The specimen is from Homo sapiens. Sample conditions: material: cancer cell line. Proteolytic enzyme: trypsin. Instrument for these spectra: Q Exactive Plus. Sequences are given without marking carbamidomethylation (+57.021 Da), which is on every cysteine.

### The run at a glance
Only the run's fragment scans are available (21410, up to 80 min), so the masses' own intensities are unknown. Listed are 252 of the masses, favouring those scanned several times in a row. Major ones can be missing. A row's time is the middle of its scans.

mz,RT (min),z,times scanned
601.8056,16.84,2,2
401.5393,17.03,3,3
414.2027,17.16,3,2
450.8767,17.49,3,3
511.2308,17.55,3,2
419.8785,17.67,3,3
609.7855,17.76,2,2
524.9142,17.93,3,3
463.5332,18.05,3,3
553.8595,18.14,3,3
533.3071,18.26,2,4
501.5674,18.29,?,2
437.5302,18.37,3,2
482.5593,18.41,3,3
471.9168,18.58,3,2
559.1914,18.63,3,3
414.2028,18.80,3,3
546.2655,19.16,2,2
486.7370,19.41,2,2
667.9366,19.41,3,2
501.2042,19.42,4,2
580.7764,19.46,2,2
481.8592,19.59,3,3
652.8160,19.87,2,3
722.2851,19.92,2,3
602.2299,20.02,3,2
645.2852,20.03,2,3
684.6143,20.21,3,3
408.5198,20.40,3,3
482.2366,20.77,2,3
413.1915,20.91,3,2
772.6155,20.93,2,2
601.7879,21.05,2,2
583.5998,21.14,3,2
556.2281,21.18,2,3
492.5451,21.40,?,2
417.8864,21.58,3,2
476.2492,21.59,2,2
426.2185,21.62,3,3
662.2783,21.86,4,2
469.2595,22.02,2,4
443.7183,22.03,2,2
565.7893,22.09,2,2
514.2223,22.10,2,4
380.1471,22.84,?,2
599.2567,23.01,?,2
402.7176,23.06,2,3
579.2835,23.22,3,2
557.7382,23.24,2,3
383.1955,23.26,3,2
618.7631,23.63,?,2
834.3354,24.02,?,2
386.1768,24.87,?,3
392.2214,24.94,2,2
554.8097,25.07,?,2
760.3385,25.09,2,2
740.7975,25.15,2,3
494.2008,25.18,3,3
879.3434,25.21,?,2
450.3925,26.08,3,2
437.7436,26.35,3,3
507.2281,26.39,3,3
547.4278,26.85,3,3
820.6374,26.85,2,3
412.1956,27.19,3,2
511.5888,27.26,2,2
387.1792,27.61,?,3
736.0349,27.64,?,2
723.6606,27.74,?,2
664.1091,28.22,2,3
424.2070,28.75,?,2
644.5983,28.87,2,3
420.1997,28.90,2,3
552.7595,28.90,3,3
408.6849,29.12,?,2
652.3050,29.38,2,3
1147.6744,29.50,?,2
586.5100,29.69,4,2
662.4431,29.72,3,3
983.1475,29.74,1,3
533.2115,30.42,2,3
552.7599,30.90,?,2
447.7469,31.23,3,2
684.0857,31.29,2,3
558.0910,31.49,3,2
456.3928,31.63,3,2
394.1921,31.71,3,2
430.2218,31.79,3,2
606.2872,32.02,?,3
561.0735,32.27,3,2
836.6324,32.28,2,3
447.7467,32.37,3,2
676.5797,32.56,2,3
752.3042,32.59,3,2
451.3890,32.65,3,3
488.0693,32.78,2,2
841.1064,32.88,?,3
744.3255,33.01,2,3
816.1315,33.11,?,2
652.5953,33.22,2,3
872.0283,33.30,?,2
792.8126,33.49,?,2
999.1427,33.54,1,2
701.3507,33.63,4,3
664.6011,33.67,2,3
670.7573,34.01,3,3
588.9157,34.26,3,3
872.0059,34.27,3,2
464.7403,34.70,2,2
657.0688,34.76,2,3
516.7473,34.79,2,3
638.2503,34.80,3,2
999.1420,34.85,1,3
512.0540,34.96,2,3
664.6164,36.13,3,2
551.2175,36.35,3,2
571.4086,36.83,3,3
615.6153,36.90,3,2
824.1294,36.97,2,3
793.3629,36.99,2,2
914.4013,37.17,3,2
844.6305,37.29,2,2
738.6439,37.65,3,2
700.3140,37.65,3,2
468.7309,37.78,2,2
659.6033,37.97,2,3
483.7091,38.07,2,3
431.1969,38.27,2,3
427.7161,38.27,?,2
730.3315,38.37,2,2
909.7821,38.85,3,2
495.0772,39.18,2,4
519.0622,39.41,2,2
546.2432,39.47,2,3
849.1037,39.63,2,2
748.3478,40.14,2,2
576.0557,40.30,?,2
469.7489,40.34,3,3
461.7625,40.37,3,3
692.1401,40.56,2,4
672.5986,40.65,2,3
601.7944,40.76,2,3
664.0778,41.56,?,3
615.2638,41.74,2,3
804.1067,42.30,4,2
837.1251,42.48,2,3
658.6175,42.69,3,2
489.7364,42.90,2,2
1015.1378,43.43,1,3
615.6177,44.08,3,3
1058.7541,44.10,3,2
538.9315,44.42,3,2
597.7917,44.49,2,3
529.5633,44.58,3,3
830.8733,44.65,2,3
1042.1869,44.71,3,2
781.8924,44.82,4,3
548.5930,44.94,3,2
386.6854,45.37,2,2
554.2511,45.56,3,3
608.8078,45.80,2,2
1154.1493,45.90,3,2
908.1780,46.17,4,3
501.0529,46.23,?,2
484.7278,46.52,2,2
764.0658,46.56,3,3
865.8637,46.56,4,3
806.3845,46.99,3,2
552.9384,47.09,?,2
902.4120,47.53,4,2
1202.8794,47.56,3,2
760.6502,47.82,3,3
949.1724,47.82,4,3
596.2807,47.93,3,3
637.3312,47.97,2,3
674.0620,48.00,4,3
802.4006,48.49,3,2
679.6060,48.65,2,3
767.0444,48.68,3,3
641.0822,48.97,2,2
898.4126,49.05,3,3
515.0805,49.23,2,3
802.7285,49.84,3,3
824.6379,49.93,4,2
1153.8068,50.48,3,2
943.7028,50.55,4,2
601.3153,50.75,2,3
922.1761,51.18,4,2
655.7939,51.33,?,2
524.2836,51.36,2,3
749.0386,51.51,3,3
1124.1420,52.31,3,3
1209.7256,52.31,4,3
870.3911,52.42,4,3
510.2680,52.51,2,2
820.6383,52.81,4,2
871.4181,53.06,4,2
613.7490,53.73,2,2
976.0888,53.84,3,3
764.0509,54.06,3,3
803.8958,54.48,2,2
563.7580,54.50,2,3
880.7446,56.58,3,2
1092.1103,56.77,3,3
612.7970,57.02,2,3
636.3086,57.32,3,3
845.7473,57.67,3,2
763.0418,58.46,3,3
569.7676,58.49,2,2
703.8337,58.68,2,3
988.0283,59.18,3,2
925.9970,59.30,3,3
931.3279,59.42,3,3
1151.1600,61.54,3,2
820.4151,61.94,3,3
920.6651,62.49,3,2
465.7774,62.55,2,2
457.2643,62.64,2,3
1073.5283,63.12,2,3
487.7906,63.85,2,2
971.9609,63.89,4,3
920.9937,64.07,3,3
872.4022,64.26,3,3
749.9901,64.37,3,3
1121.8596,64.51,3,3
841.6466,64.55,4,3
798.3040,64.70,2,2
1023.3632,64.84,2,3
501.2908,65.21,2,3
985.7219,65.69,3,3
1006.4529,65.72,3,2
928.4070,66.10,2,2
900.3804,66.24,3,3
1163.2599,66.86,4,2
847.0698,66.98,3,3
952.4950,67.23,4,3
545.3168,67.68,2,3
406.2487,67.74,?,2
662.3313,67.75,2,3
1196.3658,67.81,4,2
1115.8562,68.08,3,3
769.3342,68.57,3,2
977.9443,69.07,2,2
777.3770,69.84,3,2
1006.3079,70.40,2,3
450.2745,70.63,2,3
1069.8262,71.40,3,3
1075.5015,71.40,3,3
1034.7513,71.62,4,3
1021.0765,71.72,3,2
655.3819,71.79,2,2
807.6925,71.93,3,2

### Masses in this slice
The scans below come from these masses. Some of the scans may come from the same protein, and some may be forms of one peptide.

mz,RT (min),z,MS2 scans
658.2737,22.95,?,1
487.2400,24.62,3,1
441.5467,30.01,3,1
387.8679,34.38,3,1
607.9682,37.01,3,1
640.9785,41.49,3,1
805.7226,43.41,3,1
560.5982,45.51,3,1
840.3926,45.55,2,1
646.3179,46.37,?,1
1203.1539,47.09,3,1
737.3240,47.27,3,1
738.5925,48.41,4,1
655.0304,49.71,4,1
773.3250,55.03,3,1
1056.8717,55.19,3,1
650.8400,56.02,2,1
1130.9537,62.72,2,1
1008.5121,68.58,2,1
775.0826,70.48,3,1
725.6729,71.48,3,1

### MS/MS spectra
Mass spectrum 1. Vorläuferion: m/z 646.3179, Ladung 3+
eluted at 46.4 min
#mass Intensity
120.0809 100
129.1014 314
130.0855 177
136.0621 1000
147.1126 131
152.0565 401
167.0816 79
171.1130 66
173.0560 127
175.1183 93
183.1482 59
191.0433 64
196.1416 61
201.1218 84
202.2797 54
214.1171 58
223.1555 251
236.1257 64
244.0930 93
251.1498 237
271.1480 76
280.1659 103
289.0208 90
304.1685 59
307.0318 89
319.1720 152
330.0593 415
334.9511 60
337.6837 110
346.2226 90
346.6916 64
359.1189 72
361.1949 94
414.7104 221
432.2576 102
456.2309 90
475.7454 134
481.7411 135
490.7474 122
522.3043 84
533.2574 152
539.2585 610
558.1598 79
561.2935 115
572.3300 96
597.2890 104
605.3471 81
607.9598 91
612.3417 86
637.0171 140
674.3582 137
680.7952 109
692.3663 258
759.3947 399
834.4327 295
Peak labels: 175.1183 y1; 223.1555 a2; 251.1498 b2; 319.1720 y3; 346.2226 b3-H2O; 346.6916 b7-H2O 2+; 414.7104 y8-H3PO4 2+; 432.2576 y4; 522.3043 b5; 561.2935 y5; 605.3471 b6-H2O; 692.3663 b7-H2O; 759.3947 y7
Best candidate: HIISATSLSTS(+79.97)PTELGSR (0.45) or HIISATS(+79.97)LSTSPTELGSR (0.15) or HIISATSLS(+79.97)TSPTELGSR (0.10) or HIISAT(+79.97)SLSTSPTELGSR (0.10)

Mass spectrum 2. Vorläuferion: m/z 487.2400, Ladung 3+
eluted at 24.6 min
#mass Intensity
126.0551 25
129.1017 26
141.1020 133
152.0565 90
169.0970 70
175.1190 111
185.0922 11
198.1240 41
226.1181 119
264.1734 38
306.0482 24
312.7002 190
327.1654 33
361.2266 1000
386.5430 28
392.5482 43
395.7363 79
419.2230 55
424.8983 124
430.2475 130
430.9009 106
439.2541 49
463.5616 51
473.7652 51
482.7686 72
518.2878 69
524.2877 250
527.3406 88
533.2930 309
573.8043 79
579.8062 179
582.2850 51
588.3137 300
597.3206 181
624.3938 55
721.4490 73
Peak labels: 141.1020 a2; 169.0970 b2; 175.1190 y1; 198.1240 internal-PQ-CO; 226.1181 internal-PQ; 264.1734 y4 2+; 312.7002 y5 2+; 327.1654 internal-PQT; 361.2266 y6 2+; 395.7363 y7-H3PO4 2+; 439.2541 y8-H3PO4 2+; 463.5616 y12 3+; 482.7686 y9-H3PO4 2+; 527.3406 y4; 533.2930 y10-H3PO4 2+; 582.2850 y10 2+; 597.3206 y11-H3PO4 2+; 624.3938 y5; 721.4490 y6
Best candidate: APQTSSS(+79.97)PPPVRR (0.95)

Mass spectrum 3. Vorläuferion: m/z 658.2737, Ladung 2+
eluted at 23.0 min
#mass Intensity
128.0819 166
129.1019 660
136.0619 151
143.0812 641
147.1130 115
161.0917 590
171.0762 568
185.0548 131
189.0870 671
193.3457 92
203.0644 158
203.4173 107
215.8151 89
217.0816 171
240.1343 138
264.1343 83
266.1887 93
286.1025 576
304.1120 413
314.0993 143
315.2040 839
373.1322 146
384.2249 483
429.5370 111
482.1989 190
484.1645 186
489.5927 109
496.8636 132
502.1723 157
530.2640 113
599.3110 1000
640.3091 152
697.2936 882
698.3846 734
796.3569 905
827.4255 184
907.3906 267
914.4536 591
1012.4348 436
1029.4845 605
Peak labels: 129.1019 y1-H2O; 147.1130 y1; 161.0917 a2; 171.0762 b2-H2O; 185.0548 internal-DS-H2O; 189.0870 b2; 203.0644 internal-DS; 217.0816 internal-TD; 286.1025 b3-H2O; 304.1120 b3; 315.2040 y3; 373.1322 b4-H2O; 384.2249 y4-H3PO4; 482.1989 y4; 502.1723 b5-H2O; 599.3110 y6-H3PO4; 697.2936 y6; 698.3846 y7-H3PO4; 796.3569 y7; 827.4255 y8-H3PO4; 907.3906 y8-H2O; 914.4536 y9-H3PO4; 1012.4348 y9; 1029.4845 y10-H3PO4
Best candidate: STDSEVSQS(+79.97)PAK (0.99)

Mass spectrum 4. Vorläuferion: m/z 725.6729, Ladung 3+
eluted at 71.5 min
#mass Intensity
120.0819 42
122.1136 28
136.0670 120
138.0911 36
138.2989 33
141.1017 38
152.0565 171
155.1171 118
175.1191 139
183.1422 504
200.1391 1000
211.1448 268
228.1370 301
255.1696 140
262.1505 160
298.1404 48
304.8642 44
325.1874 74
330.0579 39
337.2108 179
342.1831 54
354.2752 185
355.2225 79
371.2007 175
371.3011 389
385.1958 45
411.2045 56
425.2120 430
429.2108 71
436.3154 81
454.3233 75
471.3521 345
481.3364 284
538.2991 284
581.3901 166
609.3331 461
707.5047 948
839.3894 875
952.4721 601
Peak labels: 175.1191 y1; 200.1391 a2; 211.1448 internal-LP; 228.1370 b2; 262.1505 y2; 325.1874 b3; 342.1831 internal-PIM; 425.2120 y3; 538.2991 y4; 609.3331 y5; 839.3894 y7; 952.4721 y8
Best candidate: NLPIMSTAS(+79.97)VEIDDALYSR (0.60) or NLPIMS(+79.97)TASVEIDDALYSR (0.25) or NLPIMST(+79.97)ASVEIDDALYSR (0.10)

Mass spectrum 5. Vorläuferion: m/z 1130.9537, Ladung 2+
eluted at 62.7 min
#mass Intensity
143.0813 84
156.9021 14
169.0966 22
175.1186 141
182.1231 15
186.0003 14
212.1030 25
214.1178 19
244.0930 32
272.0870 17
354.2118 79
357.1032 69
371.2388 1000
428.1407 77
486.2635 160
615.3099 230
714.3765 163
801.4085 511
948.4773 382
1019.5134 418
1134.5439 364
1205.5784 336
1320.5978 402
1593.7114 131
Peak labels: 143.0813 b2; 175.1186 y1; 214.1178 b3; 244.0930 internal-AGD; 354.2118 y3-NH3; 371.2388 y3; 486.2635 y4; 615.3099 y5; 714.3765 y6; 801.4085 y7; 948.4773 y8; 1019.5134 y9; 1134.5439 y10; 1205.5784 y11; 1320.5978 y12; 1593.7114 y14
Best candidate: AAAGDS(+79.97)DSWDADAFSVEDPVR (0.95)

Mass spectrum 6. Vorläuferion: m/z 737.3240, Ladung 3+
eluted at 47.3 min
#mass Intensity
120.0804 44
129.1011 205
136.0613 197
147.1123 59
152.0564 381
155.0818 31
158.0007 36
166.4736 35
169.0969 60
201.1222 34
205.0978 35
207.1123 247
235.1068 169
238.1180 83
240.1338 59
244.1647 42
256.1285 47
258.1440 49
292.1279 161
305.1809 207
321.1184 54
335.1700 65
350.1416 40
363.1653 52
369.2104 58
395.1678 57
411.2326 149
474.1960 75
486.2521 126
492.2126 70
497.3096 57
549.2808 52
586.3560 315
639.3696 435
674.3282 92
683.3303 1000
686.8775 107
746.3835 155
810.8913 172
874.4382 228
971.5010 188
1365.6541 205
Peak labels: 120.0804 immonium F; 129.1011 y1-H2O; 147.1123 y1; 155.0818 internal-PG; 169.0969 internal-AP; 201.1222 y4-NH3 2+; 205.0978 internal-FG; 207.1123 a2; 235.1068 b2; 238.1180 internal-PSA-H2O; 256.1285 internal-PSA; 292.1279 b3; 305.1809 y3; 335.1700 a4; 363.1653 b4; 474.1960 b5-H2O; 486.2521 y10 2+; 492.2126 b5; 586.3560 y6; 683.3303 y16-H3PO4 2+; 746.3835 y7; 810.8913 y19-H3PO4 2+; 874.4382 y9; 971.5010 y10; 1365.6541 y16-H3PO4
Best candidate: SFGAEPSAPGGGGS(+79.97)PGACPALGTK (0.99)

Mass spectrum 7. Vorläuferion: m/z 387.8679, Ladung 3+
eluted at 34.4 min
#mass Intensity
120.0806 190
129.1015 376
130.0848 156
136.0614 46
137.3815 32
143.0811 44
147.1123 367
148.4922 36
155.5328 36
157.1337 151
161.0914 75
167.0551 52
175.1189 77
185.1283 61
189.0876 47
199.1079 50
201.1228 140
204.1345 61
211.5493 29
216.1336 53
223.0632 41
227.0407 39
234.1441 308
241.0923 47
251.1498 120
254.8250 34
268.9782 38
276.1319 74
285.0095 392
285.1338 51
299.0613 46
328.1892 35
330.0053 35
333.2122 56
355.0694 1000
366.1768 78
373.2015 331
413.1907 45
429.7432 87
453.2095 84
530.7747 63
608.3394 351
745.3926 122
Peak labels: 120.0806 immonium F; 129.1015 y1-H2O; 130.0848 y1-NH3; 147.1123 y1; 161.0914 a2; 189.0876 b2; 216.1336 y2-H2O; 234.1441 y2; 333.2122 y3; 366.1768 internal-DLH; 373.2015 y6 2+; 413.1907 internal-HFQ; 429.7432 y7 2+; 453.2095 internal-SDLH; 530.7747 y9 2+; 608.3394 y5; 745.3926 y6
Best candidate: TSDLHFQVSK (0.99)

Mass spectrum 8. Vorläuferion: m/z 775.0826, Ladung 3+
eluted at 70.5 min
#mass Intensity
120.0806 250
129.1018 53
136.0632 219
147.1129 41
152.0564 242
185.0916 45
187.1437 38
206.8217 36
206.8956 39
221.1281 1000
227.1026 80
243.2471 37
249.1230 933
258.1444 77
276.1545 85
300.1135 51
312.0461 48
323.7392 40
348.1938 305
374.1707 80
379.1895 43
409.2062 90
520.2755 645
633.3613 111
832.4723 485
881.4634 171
Peak labels: 120.0806 immonium F; 129.1018 y1-H2O; 147.1129 y1; 221.1281 a2; 227.1026 internal-PE; 249.1230 b2; 258.1444 y2-H2O; 276.1545 y2; 348.1938 b3; 374.1707 internal-PFE; 520.2755 y4; 633.3613 y5; 832.4723 y15-H3PO4 2+; 881.4634 y15 2+
Best candidate: TFVLTPELS(+79.97)PGKLQVLPFEK (0.90)

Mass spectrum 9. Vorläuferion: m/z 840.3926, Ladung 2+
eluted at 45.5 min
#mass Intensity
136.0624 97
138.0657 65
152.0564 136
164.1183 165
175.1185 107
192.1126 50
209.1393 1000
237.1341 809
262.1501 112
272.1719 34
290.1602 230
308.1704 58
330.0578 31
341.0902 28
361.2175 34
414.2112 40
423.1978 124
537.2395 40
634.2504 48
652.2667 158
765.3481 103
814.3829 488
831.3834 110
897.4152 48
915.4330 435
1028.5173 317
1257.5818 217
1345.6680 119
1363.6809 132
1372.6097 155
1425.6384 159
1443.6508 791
Peak labels: 175.1185 y1; 209.1393 a2; 237.1341 b2; 262.1501 y2; 290.1602 b3-H2O; 308.1704 b3; 341.0902 internal-PY(+79.97); 361.2175 y3; 423.1978 b4; 537.2395 b5; 634.2504 b6-H2O; 652.2667 b6; 765.3481 b7; 814.3829 y6; 831.3834 prec-H2O 2+; 897.4152 y7-H2O; 915.4330 y7; 1028.5173 y8; 1257.5818 y10; 1372.6097 y11; 1425.6384 y12-H2O; 1443.6508 y12
Best candidate: HVADNDITPY(+79.97)LVSR (0.99)

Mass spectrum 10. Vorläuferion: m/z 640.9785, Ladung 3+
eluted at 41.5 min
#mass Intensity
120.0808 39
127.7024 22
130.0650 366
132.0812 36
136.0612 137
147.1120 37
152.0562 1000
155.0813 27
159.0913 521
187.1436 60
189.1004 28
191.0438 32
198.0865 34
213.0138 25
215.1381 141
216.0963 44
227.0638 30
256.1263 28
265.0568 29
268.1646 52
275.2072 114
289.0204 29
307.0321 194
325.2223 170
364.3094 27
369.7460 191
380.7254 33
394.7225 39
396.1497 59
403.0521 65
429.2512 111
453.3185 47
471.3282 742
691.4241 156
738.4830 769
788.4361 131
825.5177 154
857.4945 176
Peak labels: 147.1120 y1; 159.0913 immonium W; 198.0865 b2-H2O; 216.0963 b2; 256.1263 internal-SPA; 265.0568 internal-S(+79.97)P; 268.1646 internal-PAV; 275.2072 y2; 325.2223 internal-PVK; 369.7460 y7 2+; 453.3185 y4-H2O; 471.3282 y4; 738.4830 y7; 825.5177 y8
Best candidate: QSQS(+79.97)PSTNWSPAVPVKK (0.80) or QSQSPS(+79.97)TNWSPAVPVKK (0.05)

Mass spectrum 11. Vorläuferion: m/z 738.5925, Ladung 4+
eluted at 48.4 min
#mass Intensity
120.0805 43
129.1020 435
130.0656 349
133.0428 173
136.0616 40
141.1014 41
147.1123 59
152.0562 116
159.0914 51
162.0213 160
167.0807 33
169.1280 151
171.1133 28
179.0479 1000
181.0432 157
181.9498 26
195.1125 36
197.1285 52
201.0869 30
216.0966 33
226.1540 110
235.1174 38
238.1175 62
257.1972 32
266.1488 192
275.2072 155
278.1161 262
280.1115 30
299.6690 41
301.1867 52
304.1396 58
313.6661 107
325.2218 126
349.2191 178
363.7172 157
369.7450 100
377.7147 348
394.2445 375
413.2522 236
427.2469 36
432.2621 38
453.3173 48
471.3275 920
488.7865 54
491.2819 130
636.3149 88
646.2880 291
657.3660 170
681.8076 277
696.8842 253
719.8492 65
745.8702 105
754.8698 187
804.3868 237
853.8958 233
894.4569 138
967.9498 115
Peak labels: 129.1020 y1-H2O; 147.1123 y1; 159.0914 immonium W; 226.1540 b2; 257.1972 y2-H2O; 266.1488 internal-PPA; 275.2072 y2; 325.2218 internal-PVK; 369.7450 y7 2+; 377.7147 b8-H3PO4 2+; 394.2445 b4; 427.2469 b9-H3PO4 2+; 453.3173 y4-H2O; 471.3275 y4; 491.2819 b10-H3PO4 2+; 657.3660 b7-H3PO4; 696.8842 y13-H3PO4 2+; 745.8702 y13 2+
Best candidate: KPPAPPS(+79.97)PVQSQS(+79.97)PSTNWS(+79.97)PAVPVKK (0.40) or KPPAPPS(+79.97)PVQSQS(+79.97)PS(+79.97)TNWSPAVPVKK (0.20) or KPPAPPS(+79.97)PVQSQS(+79.97)PST(+79.97)NWSPAVPVKK (0.10) or KPPAPPS(+79.97)PVQS(+79.97)QSPSTNWS(+79.97)PAVPVKK (0.10)

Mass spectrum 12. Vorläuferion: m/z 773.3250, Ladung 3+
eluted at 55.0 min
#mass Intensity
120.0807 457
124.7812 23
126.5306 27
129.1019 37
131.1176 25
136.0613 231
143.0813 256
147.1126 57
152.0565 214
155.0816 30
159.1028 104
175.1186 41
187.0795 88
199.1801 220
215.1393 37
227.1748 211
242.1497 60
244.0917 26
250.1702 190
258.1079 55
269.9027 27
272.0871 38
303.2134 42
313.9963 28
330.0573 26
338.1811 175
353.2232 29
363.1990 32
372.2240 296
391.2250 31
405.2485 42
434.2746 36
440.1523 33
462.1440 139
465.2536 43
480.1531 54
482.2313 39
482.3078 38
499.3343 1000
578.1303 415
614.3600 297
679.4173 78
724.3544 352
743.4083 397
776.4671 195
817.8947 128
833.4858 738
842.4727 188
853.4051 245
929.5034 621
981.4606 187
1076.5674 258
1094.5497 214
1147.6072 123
Peak labels: 120.0807 immonium F; 129.1019 y1-H2O; 143.0813 b2; 147.1126 y1; 244.0917 internal-AGD; 250.1702 y4 2+; 258.1079 internal-ADA; 303.2134 y2; 363.1990 y6-H2O 2+; 465.2536 y8 2+; 482.3078 y4-NH3; 499.3343 y4; 614.3600 y5; 743.4083 y6; 817.8947 y14 2+; 842.4727 y7; 929.5034 y8; 1076.5674 y9; 1147.6072 y10
Best candidate: AAGDS(+79.97)DSWDADAFSVEDPVRK (0.70) or AAGDSDS(+79.97)WDADAFSVEDPVRK (0.30)

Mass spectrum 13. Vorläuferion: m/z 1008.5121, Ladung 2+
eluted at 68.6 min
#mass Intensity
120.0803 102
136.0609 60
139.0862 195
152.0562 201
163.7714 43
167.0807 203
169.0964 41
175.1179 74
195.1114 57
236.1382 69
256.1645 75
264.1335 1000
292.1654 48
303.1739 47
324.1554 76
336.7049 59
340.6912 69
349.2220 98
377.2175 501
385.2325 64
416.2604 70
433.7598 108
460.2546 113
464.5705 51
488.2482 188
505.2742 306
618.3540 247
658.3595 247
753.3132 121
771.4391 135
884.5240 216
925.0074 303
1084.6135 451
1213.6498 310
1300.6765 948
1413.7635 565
Peak labels: 167.0807 b2-H3PO4; 175.1179 y1; 195.1114 internal-PP; 264.1335 b3-H3PO4; 303.1739 y2; 377.2175 b4-H3PO4; 416.2604 y3; 505.2742 b5-H3PO4; 618.3540 b6-H3PO4; 658.3595 y5; 771.4391 y6; 884.5240 y7; 925.0074 y16 2+; 1084.6135 y9; 1213.6498 y10; 1300.6765 y11; 1413.7635 y12
Best candidate: S(+79.97)PPLQLSEAELLNQLQR (0.99)

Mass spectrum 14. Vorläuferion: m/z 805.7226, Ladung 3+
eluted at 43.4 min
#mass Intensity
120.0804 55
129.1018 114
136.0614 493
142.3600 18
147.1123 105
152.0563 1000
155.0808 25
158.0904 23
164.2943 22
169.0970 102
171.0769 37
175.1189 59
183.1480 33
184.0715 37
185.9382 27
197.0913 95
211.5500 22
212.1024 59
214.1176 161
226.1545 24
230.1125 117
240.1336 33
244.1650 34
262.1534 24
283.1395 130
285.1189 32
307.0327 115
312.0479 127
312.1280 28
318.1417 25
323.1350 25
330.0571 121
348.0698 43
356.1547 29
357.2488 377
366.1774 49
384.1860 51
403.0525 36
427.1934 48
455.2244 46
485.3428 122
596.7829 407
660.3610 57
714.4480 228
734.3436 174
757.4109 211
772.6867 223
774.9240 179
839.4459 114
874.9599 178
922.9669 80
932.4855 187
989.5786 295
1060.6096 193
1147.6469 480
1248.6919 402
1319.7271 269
Peak labels: 120.0804 immonium F; 129.1018 y1-H2O; 147.1123 y1; 197.0913 b2-NH3; 212.1024 internal-TQ-H2O; 214.1176 b2; 226.1545 internal-KP; 230.1125 internal-TQ; 283.1395 b3-H3PO4; 357.2488 y3; 384.1860 b4-H3PO4; 455.2244 b5-H3PO4; 485.3428 y4; 660.3610 y12 2+; 714.4480 y6; 774.9240 y14 2+; 839.4459 y15 2+; 874.9599 y16 2+; 922.9669 y17-H2O 2+; 989.5786 y8; 1060.6096 y9; 1147.6469 y10; 1248.6919 y11; 1319.7271 y12
Best candidate: VNS(+79.97)TANAETQATSAFQTQKPLK (0.85) or VNST(+79.97)ANAETQATSAFQTQKPLK (0.15)

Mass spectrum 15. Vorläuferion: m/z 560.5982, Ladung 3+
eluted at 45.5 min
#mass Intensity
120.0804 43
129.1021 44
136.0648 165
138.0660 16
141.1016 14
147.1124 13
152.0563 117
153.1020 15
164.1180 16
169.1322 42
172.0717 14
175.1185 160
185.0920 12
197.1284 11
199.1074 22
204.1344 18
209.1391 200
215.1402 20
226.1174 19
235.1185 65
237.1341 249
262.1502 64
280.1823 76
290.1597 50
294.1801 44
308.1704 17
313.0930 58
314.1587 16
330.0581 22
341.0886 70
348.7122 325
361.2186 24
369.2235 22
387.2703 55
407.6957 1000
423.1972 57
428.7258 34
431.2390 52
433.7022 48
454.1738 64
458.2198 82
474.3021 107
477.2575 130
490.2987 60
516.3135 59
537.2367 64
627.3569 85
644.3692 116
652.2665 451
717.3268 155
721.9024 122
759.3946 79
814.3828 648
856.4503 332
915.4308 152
Same neutral mass as scan 9, at another charge and at about the same time. Shared peaks include that scan's b4, b5, b6, y1, y2, y3, y6 and y7.
Peak labels: 175.1185 y1; 197.1284 internal-IT-H2O; 199.1074 internal-TP; 209.1391 a2; 215.1402 internal-IT; 237.1341 b2; 262.1502 y2; 290.1597 b3-H2O; 308.1704 b3; 313.0930 internal-PY(+79.97)-CO; 341.0886 internal-PY(+79.97); 361.2186 y3; 407.6957 y6 2+; 423.1972 b4; 433.7022 b8 2+; 454.1738 internal-PY(+79.97)L; 458.2198 y7 2+; 474.3021 y4; 537.2367 b5; 652.2665 b6; 717.3268 y5; 814.3828 y6; 915.4308 y7
Best candidate: HVADNDITPY(+79.97)LVSR (0.99)

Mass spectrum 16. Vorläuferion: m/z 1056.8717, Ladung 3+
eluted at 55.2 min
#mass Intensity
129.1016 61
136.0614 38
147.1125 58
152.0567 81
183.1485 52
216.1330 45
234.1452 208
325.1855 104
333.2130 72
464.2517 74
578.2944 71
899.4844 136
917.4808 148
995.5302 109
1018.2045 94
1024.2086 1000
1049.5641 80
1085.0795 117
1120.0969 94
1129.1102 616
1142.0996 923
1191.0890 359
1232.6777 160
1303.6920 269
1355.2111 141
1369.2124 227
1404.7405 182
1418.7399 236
Peak labels: 129.1016 y1-H2O; 147.1125 y1; 216.1330 y2-H2O; 234.1452 y2; 325.1855 internal-PQV; 333.2130 y3; 464.2517 y4; 578.2944 y5; 917.4808 y17 2+; 995.5302 y18 2+; 1024.2086 prec-H3PO4 3+; 1049.5641 b19-H3PO4 2+; 1085.0795 b20-H3PO4 2+; 1120.0969 y21-H2O 2+; 1129.1102 y21 2+; 1142.0996 b21-H3PO4 2+; 1191.0890 b21 2+
Best candidate: LFDQQLS(+79.97)PGLRPRPQVPGEANPINMVSK (0.90)

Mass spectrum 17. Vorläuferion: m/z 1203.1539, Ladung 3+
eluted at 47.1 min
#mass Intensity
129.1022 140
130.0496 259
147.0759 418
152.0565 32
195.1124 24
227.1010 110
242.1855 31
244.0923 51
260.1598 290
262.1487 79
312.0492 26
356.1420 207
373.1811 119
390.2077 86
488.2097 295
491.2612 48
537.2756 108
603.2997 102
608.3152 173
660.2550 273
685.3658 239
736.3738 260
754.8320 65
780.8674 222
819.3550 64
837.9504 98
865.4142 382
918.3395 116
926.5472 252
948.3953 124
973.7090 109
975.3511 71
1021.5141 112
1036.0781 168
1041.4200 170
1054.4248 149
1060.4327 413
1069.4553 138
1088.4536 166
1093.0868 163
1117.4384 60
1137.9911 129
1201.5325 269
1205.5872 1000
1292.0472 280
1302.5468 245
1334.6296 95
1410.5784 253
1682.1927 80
Peak labels: 130.0496 y1-NH3; 147.0759 y1; 244.0923 internal-DGA; 260.1598 y2; 373.1811 b3; 488.2097 b4; 660.2550 b6; 754.8320 b14-H3PO4 2+; 819.3550 b15-H3PO4 2+; 918.3395 b8; 948.3953 b17-H3PO4 2+; 975.3511 b9; 1069.4553 b19-H3PO4 2+; 1088.4536 b10; 1117.4384 y30 3+; 1137.9911 b20-H3PO4 2+; 1201.5325 b11; 1682.1927 b31-H3PO4 2+
Best candidate: TRDDGDEEGLLTHS(+79.97)EEELEHSQDTDADDGALQ (0.70) or TRDDGDEEGLLT(+79.97)HSEEELEHSQDTDADDGALQ (0.20)

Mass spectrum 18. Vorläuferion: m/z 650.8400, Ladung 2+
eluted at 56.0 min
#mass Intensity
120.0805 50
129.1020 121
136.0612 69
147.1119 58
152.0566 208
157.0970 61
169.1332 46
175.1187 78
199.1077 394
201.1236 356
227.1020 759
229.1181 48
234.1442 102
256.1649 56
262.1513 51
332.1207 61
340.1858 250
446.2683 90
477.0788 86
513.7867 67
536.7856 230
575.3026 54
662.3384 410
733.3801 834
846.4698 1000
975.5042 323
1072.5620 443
Peak labels: 175.1187 y1; 199.1077 internal-PE-CO; 201.1236 a2; 227.1020 internal-PE; 229.1181 b2; 262.1513 y2; 340.1858 internal-IPE; 446.2683 y4; 536.7856 y10 2+; 662.3384 y6; 733.3801 y7; 846.4698 y8; 975.5042 y9; 1072.5620 y10
Best candidate: DIPEIASEALSR (0.99)

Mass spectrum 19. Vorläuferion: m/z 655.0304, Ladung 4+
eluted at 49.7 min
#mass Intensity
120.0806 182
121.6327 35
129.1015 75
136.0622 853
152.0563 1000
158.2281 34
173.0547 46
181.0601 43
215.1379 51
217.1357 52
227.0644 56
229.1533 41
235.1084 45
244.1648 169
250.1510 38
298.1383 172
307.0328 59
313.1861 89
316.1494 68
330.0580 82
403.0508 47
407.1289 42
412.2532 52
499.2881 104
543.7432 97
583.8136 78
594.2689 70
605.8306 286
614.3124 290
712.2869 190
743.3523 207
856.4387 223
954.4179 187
Peak labels: 120.0806 immonium F; 129.1015 y1-H2O; 244.1648 y2; 250.1510 y5-H3PO4 2+; 313.1861 y3-H3PO4; 412.2532 y4-H3PO4; 499.2881 y5-H3PO4; 543.7432 b10 2+; 614.3124 y6-H3PO4; 712.2869 y6; 743.3523 y7-H3PO4; 856.4387 y8-H3PO4; 954.4179 y8
Best candidate: SKDHFGLEGDEESTMLEDSVS(+79.97)PK (0.90)

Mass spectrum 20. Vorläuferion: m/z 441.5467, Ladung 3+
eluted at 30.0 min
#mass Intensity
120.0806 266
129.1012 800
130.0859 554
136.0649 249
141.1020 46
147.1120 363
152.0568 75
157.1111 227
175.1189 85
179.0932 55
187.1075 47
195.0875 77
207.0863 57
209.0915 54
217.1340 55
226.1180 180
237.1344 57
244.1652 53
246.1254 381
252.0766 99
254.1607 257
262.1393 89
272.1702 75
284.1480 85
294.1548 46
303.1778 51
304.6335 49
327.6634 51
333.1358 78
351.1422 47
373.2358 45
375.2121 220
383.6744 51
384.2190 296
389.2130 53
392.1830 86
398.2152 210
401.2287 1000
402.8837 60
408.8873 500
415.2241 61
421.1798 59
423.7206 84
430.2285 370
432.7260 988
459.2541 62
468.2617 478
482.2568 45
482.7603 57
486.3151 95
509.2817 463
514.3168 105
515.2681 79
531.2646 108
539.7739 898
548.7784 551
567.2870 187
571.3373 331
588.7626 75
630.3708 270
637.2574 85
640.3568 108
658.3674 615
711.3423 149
Peak labels: 120.0806 immonium F; 129.1012 y1-H2O; 130.0859 y1-NH3; 147.1120 y1; 237.1344 b2-NH3; 254.1607 b2; 262.1393 y2; 284.1480 y5-H3PO4 2+; 327.6634 y6-H3PO4 2+; 333.1358 y5 2+; 373.2358 a3; 389.2130 b7-H2O 2+; 398.2152 b7 2+; 401.2287 b3; 408.8873 prec-H3PO4 3+; 430.2285 y4-H3PO4; 432.7260 b8-H3PO4 2+; 482.2568 b9-H3PO4 2+; 486.3151 a4; 514.3168 b4; 539.7739 b10-H3PO4 2+; 567.2870 y5-H3PO4; 571.3373 b5; 588.7626 b10 2+; 630.3708 a6; 640.3568 b6-H2O; 658.3674 b6; 711.3423 y7-H3PO4
Best candidate: RPFLGSHS(+79.97)VDK (0.99)

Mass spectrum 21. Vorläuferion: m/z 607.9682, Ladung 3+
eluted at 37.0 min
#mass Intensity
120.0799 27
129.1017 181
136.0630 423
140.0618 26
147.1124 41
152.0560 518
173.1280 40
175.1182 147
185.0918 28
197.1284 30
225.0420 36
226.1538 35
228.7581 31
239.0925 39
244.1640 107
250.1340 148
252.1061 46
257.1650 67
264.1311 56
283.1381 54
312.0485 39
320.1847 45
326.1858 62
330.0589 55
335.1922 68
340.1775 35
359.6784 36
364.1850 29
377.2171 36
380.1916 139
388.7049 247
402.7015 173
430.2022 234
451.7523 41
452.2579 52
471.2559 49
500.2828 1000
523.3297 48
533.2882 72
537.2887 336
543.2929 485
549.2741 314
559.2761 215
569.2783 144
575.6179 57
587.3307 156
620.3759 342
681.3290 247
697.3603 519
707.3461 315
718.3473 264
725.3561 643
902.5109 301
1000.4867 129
Peak labels: 129.1017 y1-H2O; 147.1124 y1; 185.0918 internal-SP; 226.1538 y2-H2O; 244.1640 y2; 264.1311 b5 2+; 283.1381 internal-PGQ; 359.6784 y6 2+; 380.1916 internal-PPGQ; 402.7015 b8-H2O 2+; 430.2022 b4; 451.7523 y9-H3PO4 2+; 500.2828 y10-H3PO4 2+; 523.3297 y5-H3PO4; 549.2741 y10 2+; 620.3759 y6-H3PO4; 697.3603 b14-H2O 2+; 707.3461 b7-H2O; 718.3473 y6; 725.3561 b7; 902.5109 y9-H3PO4; 1000.4867 y9
Best candidate: RGESPPTPPGQPPIS(+79.97)PK (0.99)

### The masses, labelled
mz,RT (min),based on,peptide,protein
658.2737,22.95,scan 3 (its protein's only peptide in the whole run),STDSEVSQS(+79.97)PAK,CNOT3 (rests on one peptide)
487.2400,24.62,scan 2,APQTSSS(+79.97)PPPVRR,SRRM1
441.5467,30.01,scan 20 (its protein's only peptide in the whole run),RPFLGSHS(+79.97)VDK,PEAK3 (rests on one peptide)
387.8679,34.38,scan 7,TSDLHFQVSK,HNRNPUL2
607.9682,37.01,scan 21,RGESPPTPPGQPPIS(+79.97)PK,INPP5D
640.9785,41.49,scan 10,QSQS(+79.97)PSTNWSPAVPVKK (site uncertain),SRRM1
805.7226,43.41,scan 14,VNS(+79.97)TANAETQATSAFQTQKPLK (site uncertain),RB1
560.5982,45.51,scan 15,HVADNDITPY(+79.97)LVSR,PRP4K
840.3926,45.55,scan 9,HVADNDITPY(+79.97)LVSR,PRP4K
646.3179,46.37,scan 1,HIISATSLSTS(+79.97)PTELGSR (site uncertain),PRRC2B
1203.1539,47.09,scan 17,TRDDGDEEGLLTHS(+79.97)EEELEHSQDTDADDGALQ (site uncertain),RALY
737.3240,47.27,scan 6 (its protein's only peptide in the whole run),SFGAEPSAPGGGGS(+79.97)PGACPALGTK,RTN3 (rests on one peptide)
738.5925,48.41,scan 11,KPPAPPS(+79.97)PVQSQS(+79.97)PSTNWS(+79.97)PAVPVKK (only a guess),"SRRM1, if the peptide is right"
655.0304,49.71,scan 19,SKDHFGLEGDEESTMLEDSVS(+79.97)PK,TLN1
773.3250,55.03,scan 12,AAGDS(+79.97)DSWDADAFSVEDPVRK (site uncertain),EIF3J
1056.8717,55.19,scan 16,LFDQQLS(+79.97)PGLRPRPQVPGEANPINMVSK,INPP5D
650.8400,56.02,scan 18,DIPEIASEALSR,EDC4
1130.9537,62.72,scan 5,AAAGDS(+79.97)DSWDADAFSVEDPVR,EIF3J
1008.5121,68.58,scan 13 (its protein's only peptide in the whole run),S(+79.97)PPLQLSEAELLNQLQR,ZNF646 (rests on one peptide)
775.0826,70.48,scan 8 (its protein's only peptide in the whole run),TFVLTPELS(+79.97)PGKLQVLPFEK,MTBP (rests on one peptide)
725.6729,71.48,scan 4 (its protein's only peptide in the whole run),NLPIMSTAS(+79.97)VEIDDALYSR (site uncertain),UBA6 (rests on one peptide)

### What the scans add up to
- Scans 2 and 10: 2 peptides of Serine/arginine repetitive matrix protein 1 (SRRM1, Q8IYB3). These scans cover residues 690-702 and 772-788 of its 904 residues. Scan 11 may belong here too.
- Scans 5 and 12: 2 peptides of Eukaryotic translation initiation factor 3 subunit J (EIF3J, O75822). These scans cover residues 6-27 of its 258 residues.
- Scans 16 and 21: 2 peptides of Phosphatidylinositol 3,4,5-trisphosphate 5-phosphatase 1 (INPP5D, Q92835). These scans cover residues 237-264 and 957-973 of its 1189 residues.